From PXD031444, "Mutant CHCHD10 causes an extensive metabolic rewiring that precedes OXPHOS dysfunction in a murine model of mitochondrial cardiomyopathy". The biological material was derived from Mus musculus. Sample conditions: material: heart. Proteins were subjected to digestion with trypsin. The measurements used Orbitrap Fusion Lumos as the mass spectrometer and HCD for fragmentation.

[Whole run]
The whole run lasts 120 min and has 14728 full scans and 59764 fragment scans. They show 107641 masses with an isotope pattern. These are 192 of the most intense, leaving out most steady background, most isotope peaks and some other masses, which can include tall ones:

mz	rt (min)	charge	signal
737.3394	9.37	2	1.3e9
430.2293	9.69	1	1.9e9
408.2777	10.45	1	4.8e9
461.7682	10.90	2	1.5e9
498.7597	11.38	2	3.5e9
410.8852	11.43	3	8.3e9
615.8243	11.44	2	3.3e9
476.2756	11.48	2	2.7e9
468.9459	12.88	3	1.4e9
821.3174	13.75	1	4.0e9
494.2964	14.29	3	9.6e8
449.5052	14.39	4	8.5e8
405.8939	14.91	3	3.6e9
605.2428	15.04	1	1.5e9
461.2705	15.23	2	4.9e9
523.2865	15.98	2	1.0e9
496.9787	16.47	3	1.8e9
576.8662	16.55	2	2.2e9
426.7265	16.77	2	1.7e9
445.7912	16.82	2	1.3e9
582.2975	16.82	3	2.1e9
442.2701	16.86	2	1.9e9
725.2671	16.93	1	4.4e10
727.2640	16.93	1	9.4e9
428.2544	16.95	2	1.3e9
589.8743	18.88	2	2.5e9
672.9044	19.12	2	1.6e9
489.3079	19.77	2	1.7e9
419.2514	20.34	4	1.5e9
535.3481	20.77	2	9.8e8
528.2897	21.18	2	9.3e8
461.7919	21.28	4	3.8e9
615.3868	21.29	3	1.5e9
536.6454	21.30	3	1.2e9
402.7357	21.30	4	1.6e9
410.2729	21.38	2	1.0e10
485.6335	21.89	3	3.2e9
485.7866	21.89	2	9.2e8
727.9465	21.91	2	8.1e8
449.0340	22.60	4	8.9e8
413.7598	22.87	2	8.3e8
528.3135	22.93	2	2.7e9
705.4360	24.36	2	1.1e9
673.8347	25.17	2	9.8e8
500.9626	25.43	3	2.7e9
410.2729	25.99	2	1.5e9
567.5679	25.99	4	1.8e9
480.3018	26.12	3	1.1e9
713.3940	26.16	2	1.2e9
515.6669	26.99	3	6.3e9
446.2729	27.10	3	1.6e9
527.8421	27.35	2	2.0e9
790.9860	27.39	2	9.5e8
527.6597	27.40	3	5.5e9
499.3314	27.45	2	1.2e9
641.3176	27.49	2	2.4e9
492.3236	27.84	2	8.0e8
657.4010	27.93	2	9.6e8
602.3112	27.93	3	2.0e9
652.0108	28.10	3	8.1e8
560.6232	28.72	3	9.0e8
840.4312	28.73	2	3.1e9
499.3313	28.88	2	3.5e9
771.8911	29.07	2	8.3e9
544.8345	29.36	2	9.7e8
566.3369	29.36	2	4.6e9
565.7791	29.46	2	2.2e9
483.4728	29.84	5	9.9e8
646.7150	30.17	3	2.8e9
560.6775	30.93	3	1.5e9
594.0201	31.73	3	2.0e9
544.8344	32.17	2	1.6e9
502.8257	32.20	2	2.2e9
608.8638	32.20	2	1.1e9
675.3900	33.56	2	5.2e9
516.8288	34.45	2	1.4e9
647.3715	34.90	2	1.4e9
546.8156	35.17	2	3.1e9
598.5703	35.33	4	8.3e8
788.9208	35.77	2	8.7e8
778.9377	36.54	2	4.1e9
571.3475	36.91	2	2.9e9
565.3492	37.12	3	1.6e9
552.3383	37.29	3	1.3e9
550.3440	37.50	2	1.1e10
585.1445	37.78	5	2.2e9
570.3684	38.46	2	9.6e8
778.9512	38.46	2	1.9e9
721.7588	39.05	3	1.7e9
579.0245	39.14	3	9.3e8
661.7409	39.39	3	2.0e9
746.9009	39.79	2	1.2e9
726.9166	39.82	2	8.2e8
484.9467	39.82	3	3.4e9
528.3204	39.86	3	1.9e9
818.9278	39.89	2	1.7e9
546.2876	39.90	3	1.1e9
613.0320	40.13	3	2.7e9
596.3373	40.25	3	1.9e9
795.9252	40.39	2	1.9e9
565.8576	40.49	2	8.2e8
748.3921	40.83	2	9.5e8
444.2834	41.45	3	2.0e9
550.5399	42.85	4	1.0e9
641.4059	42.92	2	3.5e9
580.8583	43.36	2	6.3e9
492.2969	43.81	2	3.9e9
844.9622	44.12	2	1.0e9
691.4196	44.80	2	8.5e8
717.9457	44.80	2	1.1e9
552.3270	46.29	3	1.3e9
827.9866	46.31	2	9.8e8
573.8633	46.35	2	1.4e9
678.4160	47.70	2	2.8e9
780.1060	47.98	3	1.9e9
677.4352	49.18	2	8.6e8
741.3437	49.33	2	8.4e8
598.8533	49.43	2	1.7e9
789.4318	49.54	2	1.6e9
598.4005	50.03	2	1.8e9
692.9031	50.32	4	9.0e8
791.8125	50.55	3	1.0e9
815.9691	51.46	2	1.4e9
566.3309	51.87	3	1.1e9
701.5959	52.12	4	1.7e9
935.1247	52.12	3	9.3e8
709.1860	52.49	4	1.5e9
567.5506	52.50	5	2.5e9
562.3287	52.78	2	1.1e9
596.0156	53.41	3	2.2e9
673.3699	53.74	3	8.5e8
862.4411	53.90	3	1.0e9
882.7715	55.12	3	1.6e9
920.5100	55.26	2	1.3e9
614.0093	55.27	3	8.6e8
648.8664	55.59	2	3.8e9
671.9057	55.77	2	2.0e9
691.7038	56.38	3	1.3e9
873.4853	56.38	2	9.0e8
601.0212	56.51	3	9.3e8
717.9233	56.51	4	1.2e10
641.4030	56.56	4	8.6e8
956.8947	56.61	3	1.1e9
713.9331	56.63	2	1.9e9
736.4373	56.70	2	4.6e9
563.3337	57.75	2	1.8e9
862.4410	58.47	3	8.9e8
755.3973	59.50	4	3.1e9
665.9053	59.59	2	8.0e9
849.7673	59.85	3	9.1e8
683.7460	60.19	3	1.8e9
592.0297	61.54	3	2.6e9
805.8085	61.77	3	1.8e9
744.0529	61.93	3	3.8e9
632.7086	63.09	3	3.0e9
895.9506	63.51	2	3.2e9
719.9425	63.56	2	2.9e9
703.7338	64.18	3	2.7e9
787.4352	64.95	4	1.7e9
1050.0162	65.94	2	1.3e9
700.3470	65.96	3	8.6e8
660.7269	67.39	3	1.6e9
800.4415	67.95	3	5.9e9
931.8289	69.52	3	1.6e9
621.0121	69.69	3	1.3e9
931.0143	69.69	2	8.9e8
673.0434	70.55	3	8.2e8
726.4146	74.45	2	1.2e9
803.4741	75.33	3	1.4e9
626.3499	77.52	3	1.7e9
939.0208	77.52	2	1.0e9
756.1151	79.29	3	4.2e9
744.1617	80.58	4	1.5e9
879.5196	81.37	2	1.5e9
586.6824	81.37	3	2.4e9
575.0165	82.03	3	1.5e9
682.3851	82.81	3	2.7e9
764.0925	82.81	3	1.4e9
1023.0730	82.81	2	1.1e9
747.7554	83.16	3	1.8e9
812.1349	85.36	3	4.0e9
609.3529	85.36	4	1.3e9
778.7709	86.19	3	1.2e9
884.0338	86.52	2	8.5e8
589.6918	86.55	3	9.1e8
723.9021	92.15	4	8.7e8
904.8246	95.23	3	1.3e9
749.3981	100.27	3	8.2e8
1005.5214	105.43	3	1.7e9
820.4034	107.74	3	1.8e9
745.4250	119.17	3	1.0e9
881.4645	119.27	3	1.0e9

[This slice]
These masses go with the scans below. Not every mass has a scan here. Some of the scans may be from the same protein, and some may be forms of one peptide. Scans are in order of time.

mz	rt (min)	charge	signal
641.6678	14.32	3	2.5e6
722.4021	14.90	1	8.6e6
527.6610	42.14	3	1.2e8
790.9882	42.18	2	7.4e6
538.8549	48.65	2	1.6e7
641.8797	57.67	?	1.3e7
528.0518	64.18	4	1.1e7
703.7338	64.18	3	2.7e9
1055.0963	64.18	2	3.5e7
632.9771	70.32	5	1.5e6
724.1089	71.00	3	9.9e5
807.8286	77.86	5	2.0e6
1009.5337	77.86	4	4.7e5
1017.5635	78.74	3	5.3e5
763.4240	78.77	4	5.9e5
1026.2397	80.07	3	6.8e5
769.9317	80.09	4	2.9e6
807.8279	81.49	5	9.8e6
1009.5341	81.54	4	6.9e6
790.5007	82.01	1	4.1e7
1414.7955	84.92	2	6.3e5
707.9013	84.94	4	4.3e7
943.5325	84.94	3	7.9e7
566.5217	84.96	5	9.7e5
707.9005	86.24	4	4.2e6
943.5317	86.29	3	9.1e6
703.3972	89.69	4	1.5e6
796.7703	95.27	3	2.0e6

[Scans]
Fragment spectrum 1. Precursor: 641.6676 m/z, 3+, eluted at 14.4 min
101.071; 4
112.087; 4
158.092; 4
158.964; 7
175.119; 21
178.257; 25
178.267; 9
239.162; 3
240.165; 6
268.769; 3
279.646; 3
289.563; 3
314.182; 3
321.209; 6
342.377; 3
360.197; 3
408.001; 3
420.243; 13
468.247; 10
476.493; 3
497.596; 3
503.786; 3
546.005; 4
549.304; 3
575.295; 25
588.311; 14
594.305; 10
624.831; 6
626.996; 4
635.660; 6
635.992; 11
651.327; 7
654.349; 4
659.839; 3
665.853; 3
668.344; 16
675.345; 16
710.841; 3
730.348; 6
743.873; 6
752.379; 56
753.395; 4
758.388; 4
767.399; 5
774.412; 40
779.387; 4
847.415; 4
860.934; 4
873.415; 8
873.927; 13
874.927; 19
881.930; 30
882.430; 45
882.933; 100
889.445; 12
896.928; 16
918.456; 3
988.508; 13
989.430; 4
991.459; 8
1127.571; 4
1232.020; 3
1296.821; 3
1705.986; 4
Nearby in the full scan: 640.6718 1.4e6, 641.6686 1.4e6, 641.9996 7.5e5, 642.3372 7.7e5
Assignment: [TMTpro]-DSSGQRVDVSPTSQR [0.99]
Peaks accounted for:
mz,ion
175.119,y1
588.311,y5
675.345,y6
774.412,y7
889.445,y8
988.508,y9
752.379,y14^2
420.243,b1
594.305,b3
651.327,b4
779.387,b5
468.247,b6^2
575.295,b8^2
624.831,b9^2
668.344,b10^2
767.399,b12^2
158.092,y1-NH3
1127.571,y10-NH3
743.873,y14-NH3^2
918.456,b6-NH3
659.839,b10-NH3^2
758.388,b12-H2O^2
635.660,precursor-H2O^3
635.992,precursor-NH3^3
101.071,imm. Q
112.087,imm. R-NH3

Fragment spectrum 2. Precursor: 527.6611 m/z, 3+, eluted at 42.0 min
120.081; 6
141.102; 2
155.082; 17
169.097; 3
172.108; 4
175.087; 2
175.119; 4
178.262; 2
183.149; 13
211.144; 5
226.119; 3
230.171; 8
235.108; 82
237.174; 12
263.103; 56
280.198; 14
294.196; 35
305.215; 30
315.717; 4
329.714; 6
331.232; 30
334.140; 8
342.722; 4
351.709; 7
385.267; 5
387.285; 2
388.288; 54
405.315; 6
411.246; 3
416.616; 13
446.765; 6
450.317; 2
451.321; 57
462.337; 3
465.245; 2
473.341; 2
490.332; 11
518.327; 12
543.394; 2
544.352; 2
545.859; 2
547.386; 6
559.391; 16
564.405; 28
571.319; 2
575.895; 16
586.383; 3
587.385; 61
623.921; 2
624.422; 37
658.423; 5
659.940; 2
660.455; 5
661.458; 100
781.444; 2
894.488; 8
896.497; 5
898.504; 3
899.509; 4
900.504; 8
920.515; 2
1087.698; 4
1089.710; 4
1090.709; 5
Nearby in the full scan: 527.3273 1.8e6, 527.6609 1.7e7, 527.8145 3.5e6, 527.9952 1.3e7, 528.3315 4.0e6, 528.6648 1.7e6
Assignment: DFAPGK[TMTpro]PLK[TMTpro] [0.99]
Peaks accounted for:
mz,ion
451.321,y1
564.405,y2
661.458,y3
331.232,y3^2
547.386,y4^2
575.895,y5^2
624.422,y6^2
416.616,y6^3
659.940,y7^2
263.103,b2
334.140,b3
920.515,b6
235.108,a2
141.102,internal-AP-CO
155.082,internal-PG
169.097,internal-AP
183.149,internal-PL-CO
211.144,internal-PL
226.119,internal-APG
462.337,internal-GK[TMTpro]-CO
490.332,internal-GK[TMTpro]
587.385,internal-PGK[TMTpro]
658.423,internal-APGK[TMTpro]
120.081,imm. F
305.215,whole tag

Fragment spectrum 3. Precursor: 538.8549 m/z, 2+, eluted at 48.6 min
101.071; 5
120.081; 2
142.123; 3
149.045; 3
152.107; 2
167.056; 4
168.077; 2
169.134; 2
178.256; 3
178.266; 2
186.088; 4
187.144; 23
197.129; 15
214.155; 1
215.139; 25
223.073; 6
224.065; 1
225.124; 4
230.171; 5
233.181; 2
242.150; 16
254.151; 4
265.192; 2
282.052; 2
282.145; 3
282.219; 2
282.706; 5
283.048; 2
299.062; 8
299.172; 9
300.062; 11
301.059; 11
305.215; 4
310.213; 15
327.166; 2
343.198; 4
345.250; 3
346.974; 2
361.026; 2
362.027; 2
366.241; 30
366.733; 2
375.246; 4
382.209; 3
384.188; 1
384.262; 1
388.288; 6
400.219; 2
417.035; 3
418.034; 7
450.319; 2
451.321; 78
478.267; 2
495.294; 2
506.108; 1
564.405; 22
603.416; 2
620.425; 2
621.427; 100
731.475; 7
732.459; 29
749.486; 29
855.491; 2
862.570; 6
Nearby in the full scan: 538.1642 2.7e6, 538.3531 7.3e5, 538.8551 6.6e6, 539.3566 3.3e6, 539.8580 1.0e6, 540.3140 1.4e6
Assignment: LTIQGLK[TMTpro] [0.99]
Peaks accounted for:
mz,ion
451.321,y1
564.405,y2
621.427,y3
749.486,y4
375.246,y4^2
862.570,y5
215.139,b2
603.416,y3-H2O
731.475,y4-H2O
732.459,y4-NH3
366.733,y4-NH3^2
197.129,b2-H2O
310.213,b3-H2O
495.294,b5-H2O
187.144,a2
186.088,internal-QG
214.155,internal-IQ-CO
242.150,internal-IQ
299.172,internal-IQG
343.198,internal-TIQ
400.219,internal-TIQG
101.071,imm. Q
305.215,whole tag

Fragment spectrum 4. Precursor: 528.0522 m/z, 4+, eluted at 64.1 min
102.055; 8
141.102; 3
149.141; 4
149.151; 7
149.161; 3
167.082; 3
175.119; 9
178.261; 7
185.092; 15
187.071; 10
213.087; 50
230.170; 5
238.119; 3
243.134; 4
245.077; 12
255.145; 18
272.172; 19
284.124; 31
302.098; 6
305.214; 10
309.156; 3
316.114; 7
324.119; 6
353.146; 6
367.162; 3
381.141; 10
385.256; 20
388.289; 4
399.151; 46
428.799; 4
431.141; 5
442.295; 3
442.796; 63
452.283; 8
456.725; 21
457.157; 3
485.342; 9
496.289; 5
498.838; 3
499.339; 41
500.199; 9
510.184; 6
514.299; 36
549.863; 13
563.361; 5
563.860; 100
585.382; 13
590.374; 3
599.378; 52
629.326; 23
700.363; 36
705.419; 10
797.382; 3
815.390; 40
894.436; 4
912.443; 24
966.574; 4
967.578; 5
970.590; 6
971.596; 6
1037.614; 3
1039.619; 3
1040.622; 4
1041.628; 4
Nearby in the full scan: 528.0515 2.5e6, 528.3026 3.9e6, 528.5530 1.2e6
Assignment: [TMTpro]-FK[TMTpro]LEAPDADELPR [0.99]
Peaks accounted for:
mz,ion
175.119,y1
272.172,y2
385.256,y3
514.299,y4
629.326,y5
700.363,y6
815.390,y7
912.443,y8
456.725,y8^2
452.283,b1
442.796,b2^2
499.339,b3^2
563.860,b4^2
599.378,b5^2
705.419,b7^2
255.145,y2-NH3
496.289,y4-H2O
797.382,y7-H2O
894.436,y8-H2O
590.374,b5-H2O^2
185.092,internal-PD-CO
187.071,internal-DA
213.087,internal-PD
243.134,internal-LE
245.077,internal-DE
284.124,internal-APD
302.098,internal-DAD
316.114,internal-ADE
399.151,internal-PDAD
431.141,internal-DADE
102.055,imm. E
305.214,whole tag

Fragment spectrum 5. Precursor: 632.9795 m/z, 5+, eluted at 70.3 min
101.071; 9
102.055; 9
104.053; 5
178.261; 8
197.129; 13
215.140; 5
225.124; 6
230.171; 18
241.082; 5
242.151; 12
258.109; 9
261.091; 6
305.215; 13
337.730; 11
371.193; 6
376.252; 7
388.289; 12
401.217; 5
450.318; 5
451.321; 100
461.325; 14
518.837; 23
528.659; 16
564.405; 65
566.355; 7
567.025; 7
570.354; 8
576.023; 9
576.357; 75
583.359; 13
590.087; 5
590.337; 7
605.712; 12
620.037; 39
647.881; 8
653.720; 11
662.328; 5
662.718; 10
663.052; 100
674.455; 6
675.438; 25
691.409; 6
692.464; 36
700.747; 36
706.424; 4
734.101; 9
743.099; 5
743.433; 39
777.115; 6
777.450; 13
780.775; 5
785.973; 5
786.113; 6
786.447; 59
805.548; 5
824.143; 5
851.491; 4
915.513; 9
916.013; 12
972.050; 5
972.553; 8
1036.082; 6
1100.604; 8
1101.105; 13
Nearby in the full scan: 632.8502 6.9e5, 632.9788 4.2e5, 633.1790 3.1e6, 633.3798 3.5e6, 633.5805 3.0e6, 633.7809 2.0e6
Assignment: no peptide assigned

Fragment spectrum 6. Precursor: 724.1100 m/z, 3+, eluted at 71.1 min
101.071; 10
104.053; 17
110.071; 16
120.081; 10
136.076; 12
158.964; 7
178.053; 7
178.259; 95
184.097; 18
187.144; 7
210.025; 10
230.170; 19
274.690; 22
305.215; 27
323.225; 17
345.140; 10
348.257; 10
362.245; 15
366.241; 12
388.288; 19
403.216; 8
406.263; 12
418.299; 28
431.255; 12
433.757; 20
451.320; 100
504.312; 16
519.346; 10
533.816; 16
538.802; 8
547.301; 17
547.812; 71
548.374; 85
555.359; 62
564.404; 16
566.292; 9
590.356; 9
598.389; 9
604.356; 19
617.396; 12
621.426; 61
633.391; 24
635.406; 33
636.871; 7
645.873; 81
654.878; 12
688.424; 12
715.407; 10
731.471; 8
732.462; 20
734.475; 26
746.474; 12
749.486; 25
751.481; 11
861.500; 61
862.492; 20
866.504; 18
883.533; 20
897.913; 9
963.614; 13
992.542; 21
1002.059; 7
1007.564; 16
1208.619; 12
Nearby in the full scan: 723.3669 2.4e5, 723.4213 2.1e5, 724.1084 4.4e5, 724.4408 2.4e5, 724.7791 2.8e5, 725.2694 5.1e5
Compared with scan 3, the neutral mass is about 1093.61 Da heavier. Shared peaks include scan 3's y1, y2, y3 and y4.
Assignment: [TMTpro]-IHPVDK[Succinyl]LTIQGLK[TMTpro] [0.90]
Peaks accounted for:
mz,ion
451.320,y1
564.404,y2
621.426,y3
749.486,y4
963.614,y6
418.299,b1
555.359,b2
751.481,b4
866.504,b5
433.757,b5^2
547.812,b6^2
604.356,b7^2
654.878,b8^2
731.471,y4-H2O
732.462,y4-NH3
538.802,b6-H2O^2
645.873,b8-H2O^2
101.071,imm. Q
110.071,imm. H
305.215,whole tag

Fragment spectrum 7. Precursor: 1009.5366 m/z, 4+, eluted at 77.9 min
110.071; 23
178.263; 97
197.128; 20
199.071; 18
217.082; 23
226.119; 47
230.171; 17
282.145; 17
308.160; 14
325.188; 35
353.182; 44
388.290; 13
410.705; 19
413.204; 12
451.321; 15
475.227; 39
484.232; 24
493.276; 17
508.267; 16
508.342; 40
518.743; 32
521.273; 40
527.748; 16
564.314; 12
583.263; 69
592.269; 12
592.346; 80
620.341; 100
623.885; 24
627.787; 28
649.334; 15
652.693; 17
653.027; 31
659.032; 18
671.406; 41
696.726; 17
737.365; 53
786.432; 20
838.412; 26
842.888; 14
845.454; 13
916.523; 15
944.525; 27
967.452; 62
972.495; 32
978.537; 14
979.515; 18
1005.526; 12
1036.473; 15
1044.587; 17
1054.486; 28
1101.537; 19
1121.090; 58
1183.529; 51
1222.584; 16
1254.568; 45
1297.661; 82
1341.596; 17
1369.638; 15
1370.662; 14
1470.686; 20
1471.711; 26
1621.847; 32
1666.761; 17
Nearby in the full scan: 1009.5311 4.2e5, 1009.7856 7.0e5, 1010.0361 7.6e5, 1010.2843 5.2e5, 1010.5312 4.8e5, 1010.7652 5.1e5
Assignment: [TMTpro]-C[Carbamidomethyl]VIK[TMTpro]HPN[Deamidated]GTQETILLNHTFNETQIEWFR [0.60]; alternatively [TMTpro]-C[Carbamidomethyl]VIK[TMTpro]HPNGTQETILLNHTFNETQIEWFR with an M+1 precursor [0.20]; alternatively something unlisted [0.20]
Peaks accounted for (first sequence):
mz,ion
508.267,y3
979.515,y7
1222.584,y9
1369.638,y10
1470.686,y11
564.314,b2
623.885,b5^2
659.032,b12^3
1044.587,b13^2
696.726,b13^3
110.071,imm. H

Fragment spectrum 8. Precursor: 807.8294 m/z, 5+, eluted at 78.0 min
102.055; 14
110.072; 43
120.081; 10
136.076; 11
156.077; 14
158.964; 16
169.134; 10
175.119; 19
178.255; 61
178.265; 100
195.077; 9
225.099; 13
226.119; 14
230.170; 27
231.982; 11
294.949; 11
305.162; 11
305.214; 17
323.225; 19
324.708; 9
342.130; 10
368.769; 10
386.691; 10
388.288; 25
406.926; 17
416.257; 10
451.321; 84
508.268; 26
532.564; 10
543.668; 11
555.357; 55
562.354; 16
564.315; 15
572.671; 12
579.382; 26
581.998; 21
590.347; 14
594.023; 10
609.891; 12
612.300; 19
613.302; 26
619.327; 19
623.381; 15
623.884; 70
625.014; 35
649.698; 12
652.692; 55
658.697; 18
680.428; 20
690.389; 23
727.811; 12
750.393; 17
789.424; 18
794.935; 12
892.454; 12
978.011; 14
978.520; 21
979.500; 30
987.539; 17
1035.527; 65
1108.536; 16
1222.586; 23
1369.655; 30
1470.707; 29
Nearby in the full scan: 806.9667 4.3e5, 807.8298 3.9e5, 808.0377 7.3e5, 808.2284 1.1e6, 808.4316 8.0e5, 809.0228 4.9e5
Assignment: [TMTpro]-C[Carbamidomethyl]VIK[TMTpro]HPNGTQETILLN[Deamidated]HTFNETQIEWFR [0.40]; alternatively [TMTpro]-C[Carbamidomethyl]VIK[TMTpro]HPNGTQETILLNHTFNETQIEWFR with an M+1 precursor [0.30]; alternatively [TMTpro]-C[Carbamidomethyl]VIK[TMTpro]HPN[Deamidated]GTQETILLNHTFNETQIEWFR [0.20]
Peaks accounted for (first sequence):
mz,ion
175.119,y1
508.268,y3
750.393,y5
979.500,y7
1108.536,y8
1222.586,y9
1369.655,y10
1470.707,y11
564.315,b2
555.357,b4^2
623.884,b5^2
416.257,b5^3
581.998,b10^3
625.014,b11^3
987.539,b12^2
658.697,b12^3
305.162,y2-NH3
102.055,imm. E
110.072,imm. H
120.081,imm. F
305.214,whole tag

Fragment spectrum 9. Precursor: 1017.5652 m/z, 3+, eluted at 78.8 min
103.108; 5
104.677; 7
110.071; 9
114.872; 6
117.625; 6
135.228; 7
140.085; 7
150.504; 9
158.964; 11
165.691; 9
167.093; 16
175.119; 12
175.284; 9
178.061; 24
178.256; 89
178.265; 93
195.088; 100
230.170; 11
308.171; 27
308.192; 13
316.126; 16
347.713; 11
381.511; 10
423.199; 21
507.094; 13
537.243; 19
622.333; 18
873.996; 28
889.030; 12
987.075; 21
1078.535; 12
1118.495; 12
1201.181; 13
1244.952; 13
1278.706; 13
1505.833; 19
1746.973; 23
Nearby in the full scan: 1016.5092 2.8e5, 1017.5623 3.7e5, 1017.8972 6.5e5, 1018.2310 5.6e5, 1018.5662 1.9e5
Assignment: GHLDNISNNLLIGAINIENGK[TMTpro]ANSVR [0.90]
Peaks accounted for:
mz,ion
175.119,y1
1278.706,y9
1505.833,y11
1746.973,y14
873.996,y14^2
987.075,y16^2
1201.181,y20^2
195.088,b2
308.171,b3
423.199,b4
537.243,b5
1078.535,b10
167.093,a2
316.126,internal-SNN
110.071,imm. H

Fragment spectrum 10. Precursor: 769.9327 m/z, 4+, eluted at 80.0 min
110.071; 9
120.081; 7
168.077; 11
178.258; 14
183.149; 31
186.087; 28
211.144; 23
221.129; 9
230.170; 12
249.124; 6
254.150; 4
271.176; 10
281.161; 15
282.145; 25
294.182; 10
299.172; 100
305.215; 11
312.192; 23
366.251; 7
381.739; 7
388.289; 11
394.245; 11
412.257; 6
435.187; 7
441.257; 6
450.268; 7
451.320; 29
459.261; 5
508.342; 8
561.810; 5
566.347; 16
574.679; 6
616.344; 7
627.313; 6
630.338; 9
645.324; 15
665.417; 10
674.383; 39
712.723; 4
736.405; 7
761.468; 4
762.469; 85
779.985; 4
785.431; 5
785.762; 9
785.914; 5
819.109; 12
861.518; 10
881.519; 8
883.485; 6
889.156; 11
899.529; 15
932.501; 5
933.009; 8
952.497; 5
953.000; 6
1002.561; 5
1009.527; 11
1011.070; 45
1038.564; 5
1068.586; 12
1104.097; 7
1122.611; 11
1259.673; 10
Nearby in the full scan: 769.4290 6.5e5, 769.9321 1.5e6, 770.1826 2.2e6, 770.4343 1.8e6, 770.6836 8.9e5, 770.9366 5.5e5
Assignment: QGLLPLTFADPSDYNK[TMTpro]IHPVDK[TMTpro] [0.99]
Peaks accounted for:
mz,ion
451.320,y1
566.347,y2
665.417,y3
762.469,y4
381.739,y4^2
899.529,y5
450.268,y5^2
779.985,y8^2
861.518,y9^2
574.679,y9^3
1011.070,y12^2
674.383,y12^3
1068.586,y13^2
712.723,y13^3
1104.097,y14^2
736.405,y14^3
785.431,y15^3
819.109,y16^3
889.156,y18^3
186.087,b2
299.172,b3
412.257,b4
881.519,y5-H2O
1002.561,y12-NH3^2
168.077,b2-H2O
281.161,b3-H2O
282.145,b3-NH3
394.245,b4-H2O
1038.564,b10-H2O
271.176,a3
183.149,internal-LP-CO
211.144,internal-LP
221.129,internal-TF-CO
249.124,internal-TF
294.182,internal-PLT-H2O
312.192,internal-PLT
435.187,internal-TFAD
459.261,internal-PLTF
645.324,internal-PLTFAD
1009.527,internal-PSDYNK[TMTpro]
110.071,imm. H
120.081,imm. F
305.215,whole tag
785.762,y15^3 M+1

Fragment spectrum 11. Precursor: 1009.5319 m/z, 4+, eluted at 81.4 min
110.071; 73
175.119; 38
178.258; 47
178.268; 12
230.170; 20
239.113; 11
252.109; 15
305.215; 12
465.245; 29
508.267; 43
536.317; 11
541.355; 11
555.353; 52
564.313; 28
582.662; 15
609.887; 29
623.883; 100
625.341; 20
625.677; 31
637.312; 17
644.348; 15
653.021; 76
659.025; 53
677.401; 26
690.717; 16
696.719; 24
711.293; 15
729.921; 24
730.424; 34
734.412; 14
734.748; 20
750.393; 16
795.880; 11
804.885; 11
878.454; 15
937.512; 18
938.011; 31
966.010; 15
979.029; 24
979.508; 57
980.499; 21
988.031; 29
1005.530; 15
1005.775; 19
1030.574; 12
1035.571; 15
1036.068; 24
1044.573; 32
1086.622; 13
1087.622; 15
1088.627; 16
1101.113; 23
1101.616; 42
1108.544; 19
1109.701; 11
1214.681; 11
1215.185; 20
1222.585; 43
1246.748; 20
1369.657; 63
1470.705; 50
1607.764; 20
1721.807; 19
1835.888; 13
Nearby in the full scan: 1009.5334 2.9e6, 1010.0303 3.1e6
Assignment: [TMTpro]-C[Carbamidomethyl]VIK[TMTpro]HPN[Deamidated]GTQETILLNHTFNETQIEWFR [0.95]
Peaks accounted for:
mz,ion
175.119,y1
508.267,y3
637.312,y4
750.393,y5
878.454,y6
979.508,y7
1108.544,y8
1222.585,y9
1369.657,y10
1470.705,y11
1607.764,y12
1721.807,y13
465.245,b1
564.313,b2
677.401,b3
1109.701,b4
555.353,b4^2
1246.748,b5
623.883,b5^2
729.921,b7^2
937.512,b11^2
625.341,b11^3
988.031,b12^2
659.025,b12^3
1044.573,b13^2
696.719,b13^3
1101.113,b14^2
734.412,b14^3
1214.681,b16^2
979.029,b12-H2O^2
1035.571,b13-H2O^2
1036.068,b13-NH3^2
536.317,a2
239.113,internal-HT
252.109,internal-NH
110.071,imm. H
305.215,whole tag
625.677,b11^3 M+1
730.424,b7^2 M+1
734.748,b14^3 M+1
938.011,b11^2 M+1
1101.616,b14^2 M+1
1215.185,b16^2 M+1

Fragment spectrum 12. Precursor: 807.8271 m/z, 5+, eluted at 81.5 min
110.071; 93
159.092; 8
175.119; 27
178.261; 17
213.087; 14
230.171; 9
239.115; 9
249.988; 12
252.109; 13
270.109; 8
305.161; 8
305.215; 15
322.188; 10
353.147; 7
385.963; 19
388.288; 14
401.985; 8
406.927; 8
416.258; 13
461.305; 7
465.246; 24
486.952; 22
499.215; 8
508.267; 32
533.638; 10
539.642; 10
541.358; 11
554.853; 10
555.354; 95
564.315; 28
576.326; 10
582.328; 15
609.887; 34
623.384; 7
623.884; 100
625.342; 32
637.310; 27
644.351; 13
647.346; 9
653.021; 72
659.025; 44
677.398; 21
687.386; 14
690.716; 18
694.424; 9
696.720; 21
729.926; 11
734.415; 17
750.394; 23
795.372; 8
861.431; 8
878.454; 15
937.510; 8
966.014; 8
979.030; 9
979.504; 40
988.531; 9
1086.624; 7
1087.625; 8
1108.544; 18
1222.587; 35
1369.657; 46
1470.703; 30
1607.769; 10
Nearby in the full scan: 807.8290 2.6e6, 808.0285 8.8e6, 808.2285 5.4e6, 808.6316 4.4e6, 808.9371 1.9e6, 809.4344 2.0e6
The same neutral mass as scan 11, in a different charge state and at about the same time. The peaks in common include that scan's y5, y6, y7, y8, y9, y10, y11 and y12.
Assignment: [TMTpro]-C[Carbamidomethyl]VIK[TMTpro]HPN[Deamidated]GTQETILLNHTFNETQIEWFR [0.95]
Peaks accounted for:
mz,ion
175.119,y1
322.188,y2
508.267,y3
637.310,y4
750.394,y5
878.454,y6
979.504,y7
1108.544,y8
1222.587,y9
1369.657,y10
1470.703,y11
1607.769,y12
465.246,b1
564.315,b2
677.398,b3
555.354,b4^2
623.884,b5^2
416.258,b5^3
729.926,b7^2
486.952,b7^3
539.642,b9^3
582.328,b10^3
937.510,b11^2
625.342,b11^3
659.025,b12^3
696.720,b13^3
734.415,b14^3
305.161,y2-NH3
861.431,y6-NH3
795.372,y12-H2O^2
979.030,b12-H2O^2
213.087,internal-PN[Deamidated]
239.115,internal-HT
252.109,internal-NH
270.109,internal-PN[Deamidated]G
499.215,internal-PN[Deamidated]GTQ
110.071,imm. H
159.092,imm. W
305.215,whole tag

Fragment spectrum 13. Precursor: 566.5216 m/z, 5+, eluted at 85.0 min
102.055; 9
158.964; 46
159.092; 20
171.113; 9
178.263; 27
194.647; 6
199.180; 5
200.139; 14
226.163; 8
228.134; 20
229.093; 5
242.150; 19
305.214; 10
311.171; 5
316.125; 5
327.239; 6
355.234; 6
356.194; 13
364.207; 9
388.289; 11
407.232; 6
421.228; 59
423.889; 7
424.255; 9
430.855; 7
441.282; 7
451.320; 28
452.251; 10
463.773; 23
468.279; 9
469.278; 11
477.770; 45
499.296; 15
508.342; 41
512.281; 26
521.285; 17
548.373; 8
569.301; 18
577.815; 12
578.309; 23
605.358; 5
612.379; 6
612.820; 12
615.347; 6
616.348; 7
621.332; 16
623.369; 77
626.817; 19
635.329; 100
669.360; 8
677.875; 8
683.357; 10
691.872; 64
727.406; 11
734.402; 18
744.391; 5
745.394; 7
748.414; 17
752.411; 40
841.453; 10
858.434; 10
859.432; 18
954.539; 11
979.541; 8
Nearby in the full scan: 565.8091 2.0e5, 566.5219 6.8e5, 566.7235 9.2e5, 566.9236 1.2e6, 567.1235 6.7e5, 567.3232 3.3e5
Assignment: [TMTpro]-GHLDNISNNLLIGAINIEN[Deamidated]GK[TMTpro] [0.99]
Peaks accounted for:
mz,ion
451.320,y1
226.163,y1^2
508.342,y2
623.369,y3
752.411,y4
979.541,y6
499.296,b2
612.379,b3
727.406,b4
364.207,b4^2
841.453,b5
421.228,b5^2
954.539,b6
477.770,b6^2
521.285,b7^2
578.309,b8^2
635.329,b9^2
691.872,b10^2
748.414,b11^2
605.358,y3-H2O
734.402,y4-H2O
512.281,b7-H2O^2
569.301,b8-H2O^2
626.817,b9-NH3^2
683.357,b10-NH3^2
171.113,internal-IG
200.139,internal-NI-CO
228.134,internal-NI
229.093,internal-NN
242.150,internal-IGA
316.125,internal-SNN
355.234,internal-LIGA
356.194,internal-GAIN
102.055,imm. E
305.214,whole tag

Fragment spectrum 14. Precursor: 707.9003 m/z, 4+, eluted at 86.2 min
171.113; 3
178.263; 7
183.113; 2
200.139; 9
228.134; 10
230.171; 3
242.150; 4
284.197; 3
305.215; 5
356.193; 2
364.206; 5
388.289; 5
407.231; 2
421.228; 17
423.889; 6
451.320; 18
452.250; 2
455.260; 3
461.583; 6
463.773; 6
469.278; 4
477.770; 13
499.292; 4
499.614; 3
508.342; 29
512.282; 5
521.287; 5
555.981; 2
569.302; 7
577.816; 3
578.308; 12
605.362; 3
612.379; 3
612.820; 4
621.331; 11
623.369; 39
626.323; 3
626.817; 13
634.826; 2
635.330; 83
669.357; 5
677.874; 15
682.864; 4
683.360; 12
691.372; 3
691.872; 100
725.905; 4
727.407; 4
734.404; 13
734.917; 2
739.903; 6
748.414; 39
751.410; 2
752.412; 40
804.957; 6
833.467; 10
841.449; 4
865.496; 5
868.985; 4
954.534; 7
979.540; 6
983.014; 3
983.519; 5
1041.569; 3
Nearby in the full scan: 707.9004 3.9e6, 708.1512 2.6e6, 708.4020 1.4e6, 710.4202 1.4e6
Same neutral mass as scan 13, at another charge. Recurring here: scan 13's b9^2, b10^2, b11^2, y1, y2, y3, y4 and y6.
Assignment: [TMTpro]-GHLDNISNNLLIGAINIEN[Deamidated]GK[TMTpro] [0.99]
Peaks accounted for:
mz,ion
451.320,y1
508.342,y2
623.369,y3
752.412,y4
865.496,y5
979.540,y6
499.292,b2
612.379,b3
727.407,b4
364.206,b4^2
841.449,b5
421.228,b5^2
954.534,b6
477.770,b6^2
1041.569,b7
521.287,b7^2
578.308,b8^2
635.330,b9^2
691.872,b10^2
748.414,b11^2
804.957,b12^2
833.467,b13^2
868.985,b14^2
605.362,y3-H2O
734.404,y4-H2O
512.282,b7-H2O^2
569.302,b8-H2O^2
626.323,b9-H2O^2
626.817,b9-NH3^2
682.864,b10-H2O^2
683.360,b10-NH3^2
739.903,b11-NH3^2
171.113,internal-IG
200.139,internal-NI-CO
228.134,internal-NI
242.150,internal-IGA
284.197,internal-LIG
356.193,internal-GAIN
455.260,internal-NNLL
305.215,whole tag

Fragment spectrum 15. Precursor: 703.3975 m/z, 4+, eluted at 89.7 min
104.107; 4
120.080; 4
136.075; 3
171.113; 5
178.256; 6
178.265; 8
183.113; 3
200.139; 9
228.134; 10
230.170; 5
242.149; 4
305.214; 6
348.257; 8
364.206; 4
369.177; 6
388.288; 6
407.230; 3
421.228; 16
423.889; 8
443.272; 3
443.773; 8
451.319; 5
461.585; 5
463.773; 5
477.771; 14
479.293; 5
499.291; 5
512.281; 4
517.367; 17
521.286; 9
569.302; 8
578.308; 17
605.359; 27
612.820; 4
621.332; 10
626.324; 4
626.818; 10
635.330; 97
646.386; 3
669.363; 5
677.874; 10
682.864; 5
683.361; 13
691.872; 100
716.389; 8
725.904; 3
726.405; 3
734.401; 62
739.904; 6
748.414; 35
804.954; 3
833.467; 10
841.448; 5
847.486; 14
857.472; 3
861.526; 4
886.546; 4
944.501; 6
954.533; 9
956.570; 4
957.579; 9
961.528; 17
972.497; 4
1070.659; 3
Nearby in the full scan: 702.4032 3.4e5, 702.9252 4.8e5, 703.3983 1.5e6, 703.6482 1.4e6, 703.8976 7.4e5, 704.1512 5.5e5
Against scan 13, the neutral mass is about 18.01 Da lighter. The peaks in common include that scan's b6, b6^2, b7^2, b8^2, b9^2, b10^2, b11^2 and y1. Shifted by that mass: scan 13's y3 to 605.359, y4 to 734.401, y6 to 961.528.
Assignment: [TMTpro]-GHLDNISNNLLIGAINIEN[Ammonia-loss]GK[TMTpro] [0.75]; alternatively something unlisted [0.25]
Peaks accounted for:
mz,ion
451.319,y1
605.359,y3
734.401,y4
847.486,y5
961.528,y6
499.291,b2
364.206,b4^2
841.448,b5
421.228,b5^2
954.533,b6
477.771,b6^2
521.286,b7^2
578.308,b8^2
635.330,b9^2
691.872,b10^2
748.414,b11^2
804.954,b12^2
833.467,b13^2
716.389,y4-H2O
944.501,y6-NH3
512.281,b7-H2O^2
569.302,b8-H2O^2
626.324,b9-H2O^2
626.818,b9-NH3^2
682.864,b10-H2O^2
683.361,b10-NH3^2
739.904,b11-NH3^2
171.113,internal-IG
200.139,internal-NI-CO
228.134,internal-NI
242.149,internal-IGA
305.214,whole tag

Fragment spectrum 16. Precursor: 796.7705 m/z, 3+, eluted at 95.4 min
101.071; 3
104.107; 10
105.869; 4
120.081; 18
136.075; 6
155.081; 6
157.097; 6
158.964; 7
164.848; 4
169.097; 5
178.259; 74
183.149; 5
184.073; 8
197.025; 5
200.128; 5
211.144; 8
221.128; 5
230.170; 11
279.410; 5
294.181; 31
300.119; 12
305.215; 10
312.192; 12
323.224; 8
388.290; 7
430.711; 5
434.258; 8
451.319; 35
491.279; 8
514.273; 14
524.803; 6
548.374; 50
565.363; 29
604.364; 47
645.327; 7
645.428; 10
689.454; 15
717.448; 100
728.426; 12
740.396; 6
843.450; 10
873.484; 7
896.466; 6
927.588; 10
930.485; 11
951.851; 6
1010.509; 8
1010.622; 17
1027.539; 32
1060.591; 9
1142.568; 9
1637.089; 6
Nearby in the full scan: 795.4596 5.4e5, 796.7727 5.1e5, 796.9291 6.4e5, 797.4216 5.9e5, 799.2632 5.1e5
Assignment: [TMTpro]-Q[Deamidated]GLLPLTFADPSDYNK[TMTpro] [0.99]
Peaks accounted for:
mz,ion
451.319,y1
565.363,y2
728.426,y3
843.450,y4
930.485,y5
1027.539,y6
514.273,y6^2
1142.568,y7
434.258,b1
491.279,b2
604.364,b3
717.448,b4
927.588,b6
1010.509,y6-NH3
1010.622,b7-H2O
689.454,a4
183.149,internal-LP-CO
211.144,internal-LP
294.181,internal-PLT-H2O
300.119,internal-DPS
312.192,internal-PLT
645.327,internal-PLTFAD
120.081,imm. F
136.075,imm. Y
305.215,whole tag

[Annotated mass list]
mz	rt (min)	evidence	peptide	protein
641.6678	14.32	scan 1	[TMTpro]-DSSGQRVDVSPTSQR	Aco2
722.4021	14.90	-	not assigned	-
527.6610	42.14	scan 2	DFAPGK[TMTpro]PLK[TMTpro]	Aco2
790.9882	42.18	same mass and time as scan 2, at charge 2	DFAPGK[TMTpro]PLK[TMTpro]	Aco2
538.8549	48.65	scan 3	LTIQGLK[TMTpro]	Aco2
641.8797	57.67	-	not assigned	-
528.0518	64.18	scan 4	[TMTpro]-FK[TMTpro]LEAPDADELPR	Aco2
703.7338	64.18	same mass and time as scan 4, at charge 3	[TMTpro]-FK[TMTpro]LEAPDADELPR	Aco2
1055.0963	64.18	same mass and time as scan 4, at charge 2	[TMTpro]-FK[TMTpro]LEAPDADELPR	Aco2
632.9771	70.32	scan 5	not assigned	-
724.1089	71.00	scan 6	[TMTpro]-IHPVDK[Succinyl]LTIQGLK[TMTpro]	Aco2
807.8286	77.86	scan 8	[TMTpro]-C[Carbamidomethyl]VIK[TMTpro]HPNGTQETILLN[Deamidated]HTFNETQIEWFR (uncertain)	Aco2
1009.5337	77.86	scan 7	[TMTpro]-C[Carbamidomethyl]VIK[TMTpro]HPN[Deamidated]GTQETILLNHTFNETQIEWFR (uncertain)	Aco2
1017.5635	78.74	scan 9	GHLDNISNNLLIGAINIENGK[TMTpro]ANSVR	Aco2
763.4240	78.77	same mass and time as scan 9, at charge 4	GHLDNISNNLLIGAINIENGK[TMTpro]ANSVR	Aco2
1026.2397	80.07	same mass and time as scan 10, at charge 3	QGLLPLTFADPSDYNK[TMTpro]IHPVDK[TMTpro]	Aco2
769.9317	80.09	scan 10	QGLLPLTFADPSDYNK[TMTpro]IHPVDK[TMTpro]	Aco2
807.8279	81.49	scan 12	[TMTpro]-C[Carbamidomethyl]VIK[TMTpro]HPN[Deamidated]GTQETILLNHTFNETQIEWFR	Aco2
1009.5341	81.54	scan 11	[TMTpro]-C[Carbamidomethyl]VIK[TMTpro]HPN[Deamidated]GTQETILLNHTFNETQIEWFR	Aco2
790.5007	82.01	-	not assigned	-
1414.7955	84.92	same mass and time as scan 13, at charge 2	[TMTpro]-GHLDNISNNLLIGAINIEN[Deamidated]GK[TMTpro]	Aco2
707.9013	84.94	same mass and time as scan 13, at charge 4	[TMTpro]-GHLDNISNNLLIGAINIEN[Deamidated]GK[TMTpro]	Aco2
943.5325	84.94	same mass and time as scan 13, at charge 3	[TMTpro]-GHLDNISNNLLIGAINIEN[Deamidated]GK[TMTpro]	Aco2
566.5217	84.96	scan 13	[TMTpro]-GHLDNISNNLLIGAINIEN[Deamidated]GK[TMTpro]	Aco2
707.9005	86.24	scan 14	[TMTpro]-GHLDNISNNLLIGAINIEN[Deamidated]GK[TMTpro]	Aco2
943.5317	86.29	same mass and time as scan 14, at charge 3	[TMTpro]-GHLDNISNNLLIGAINIEN[Deamidated]GK[TMTpro]	Aco2
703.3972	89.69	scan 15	[TMTpro]-GHLDNISNNLLIGAINIEN[Ammonia-loss]GK[TMTpro] (uncertain)	Aco2, if the peptide is right
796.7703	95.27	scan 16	[TMTpro]-Q[Deamidated]GLLPLTFADPSDYNK[TMTpro]	Aco2

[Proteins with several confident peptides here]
- Scans 1, 2, 3, 4, 6, 7, 8, 9, 10, 11, 12, 13, 14 and 16: 10 peptides of Aconitate hydratase, mitochondrial (Aco2, Q99KI0). These scans cover residues 522-534, 550-564, 608-633 and 702-767 of its 780 residues. Scan 15 may belong here too.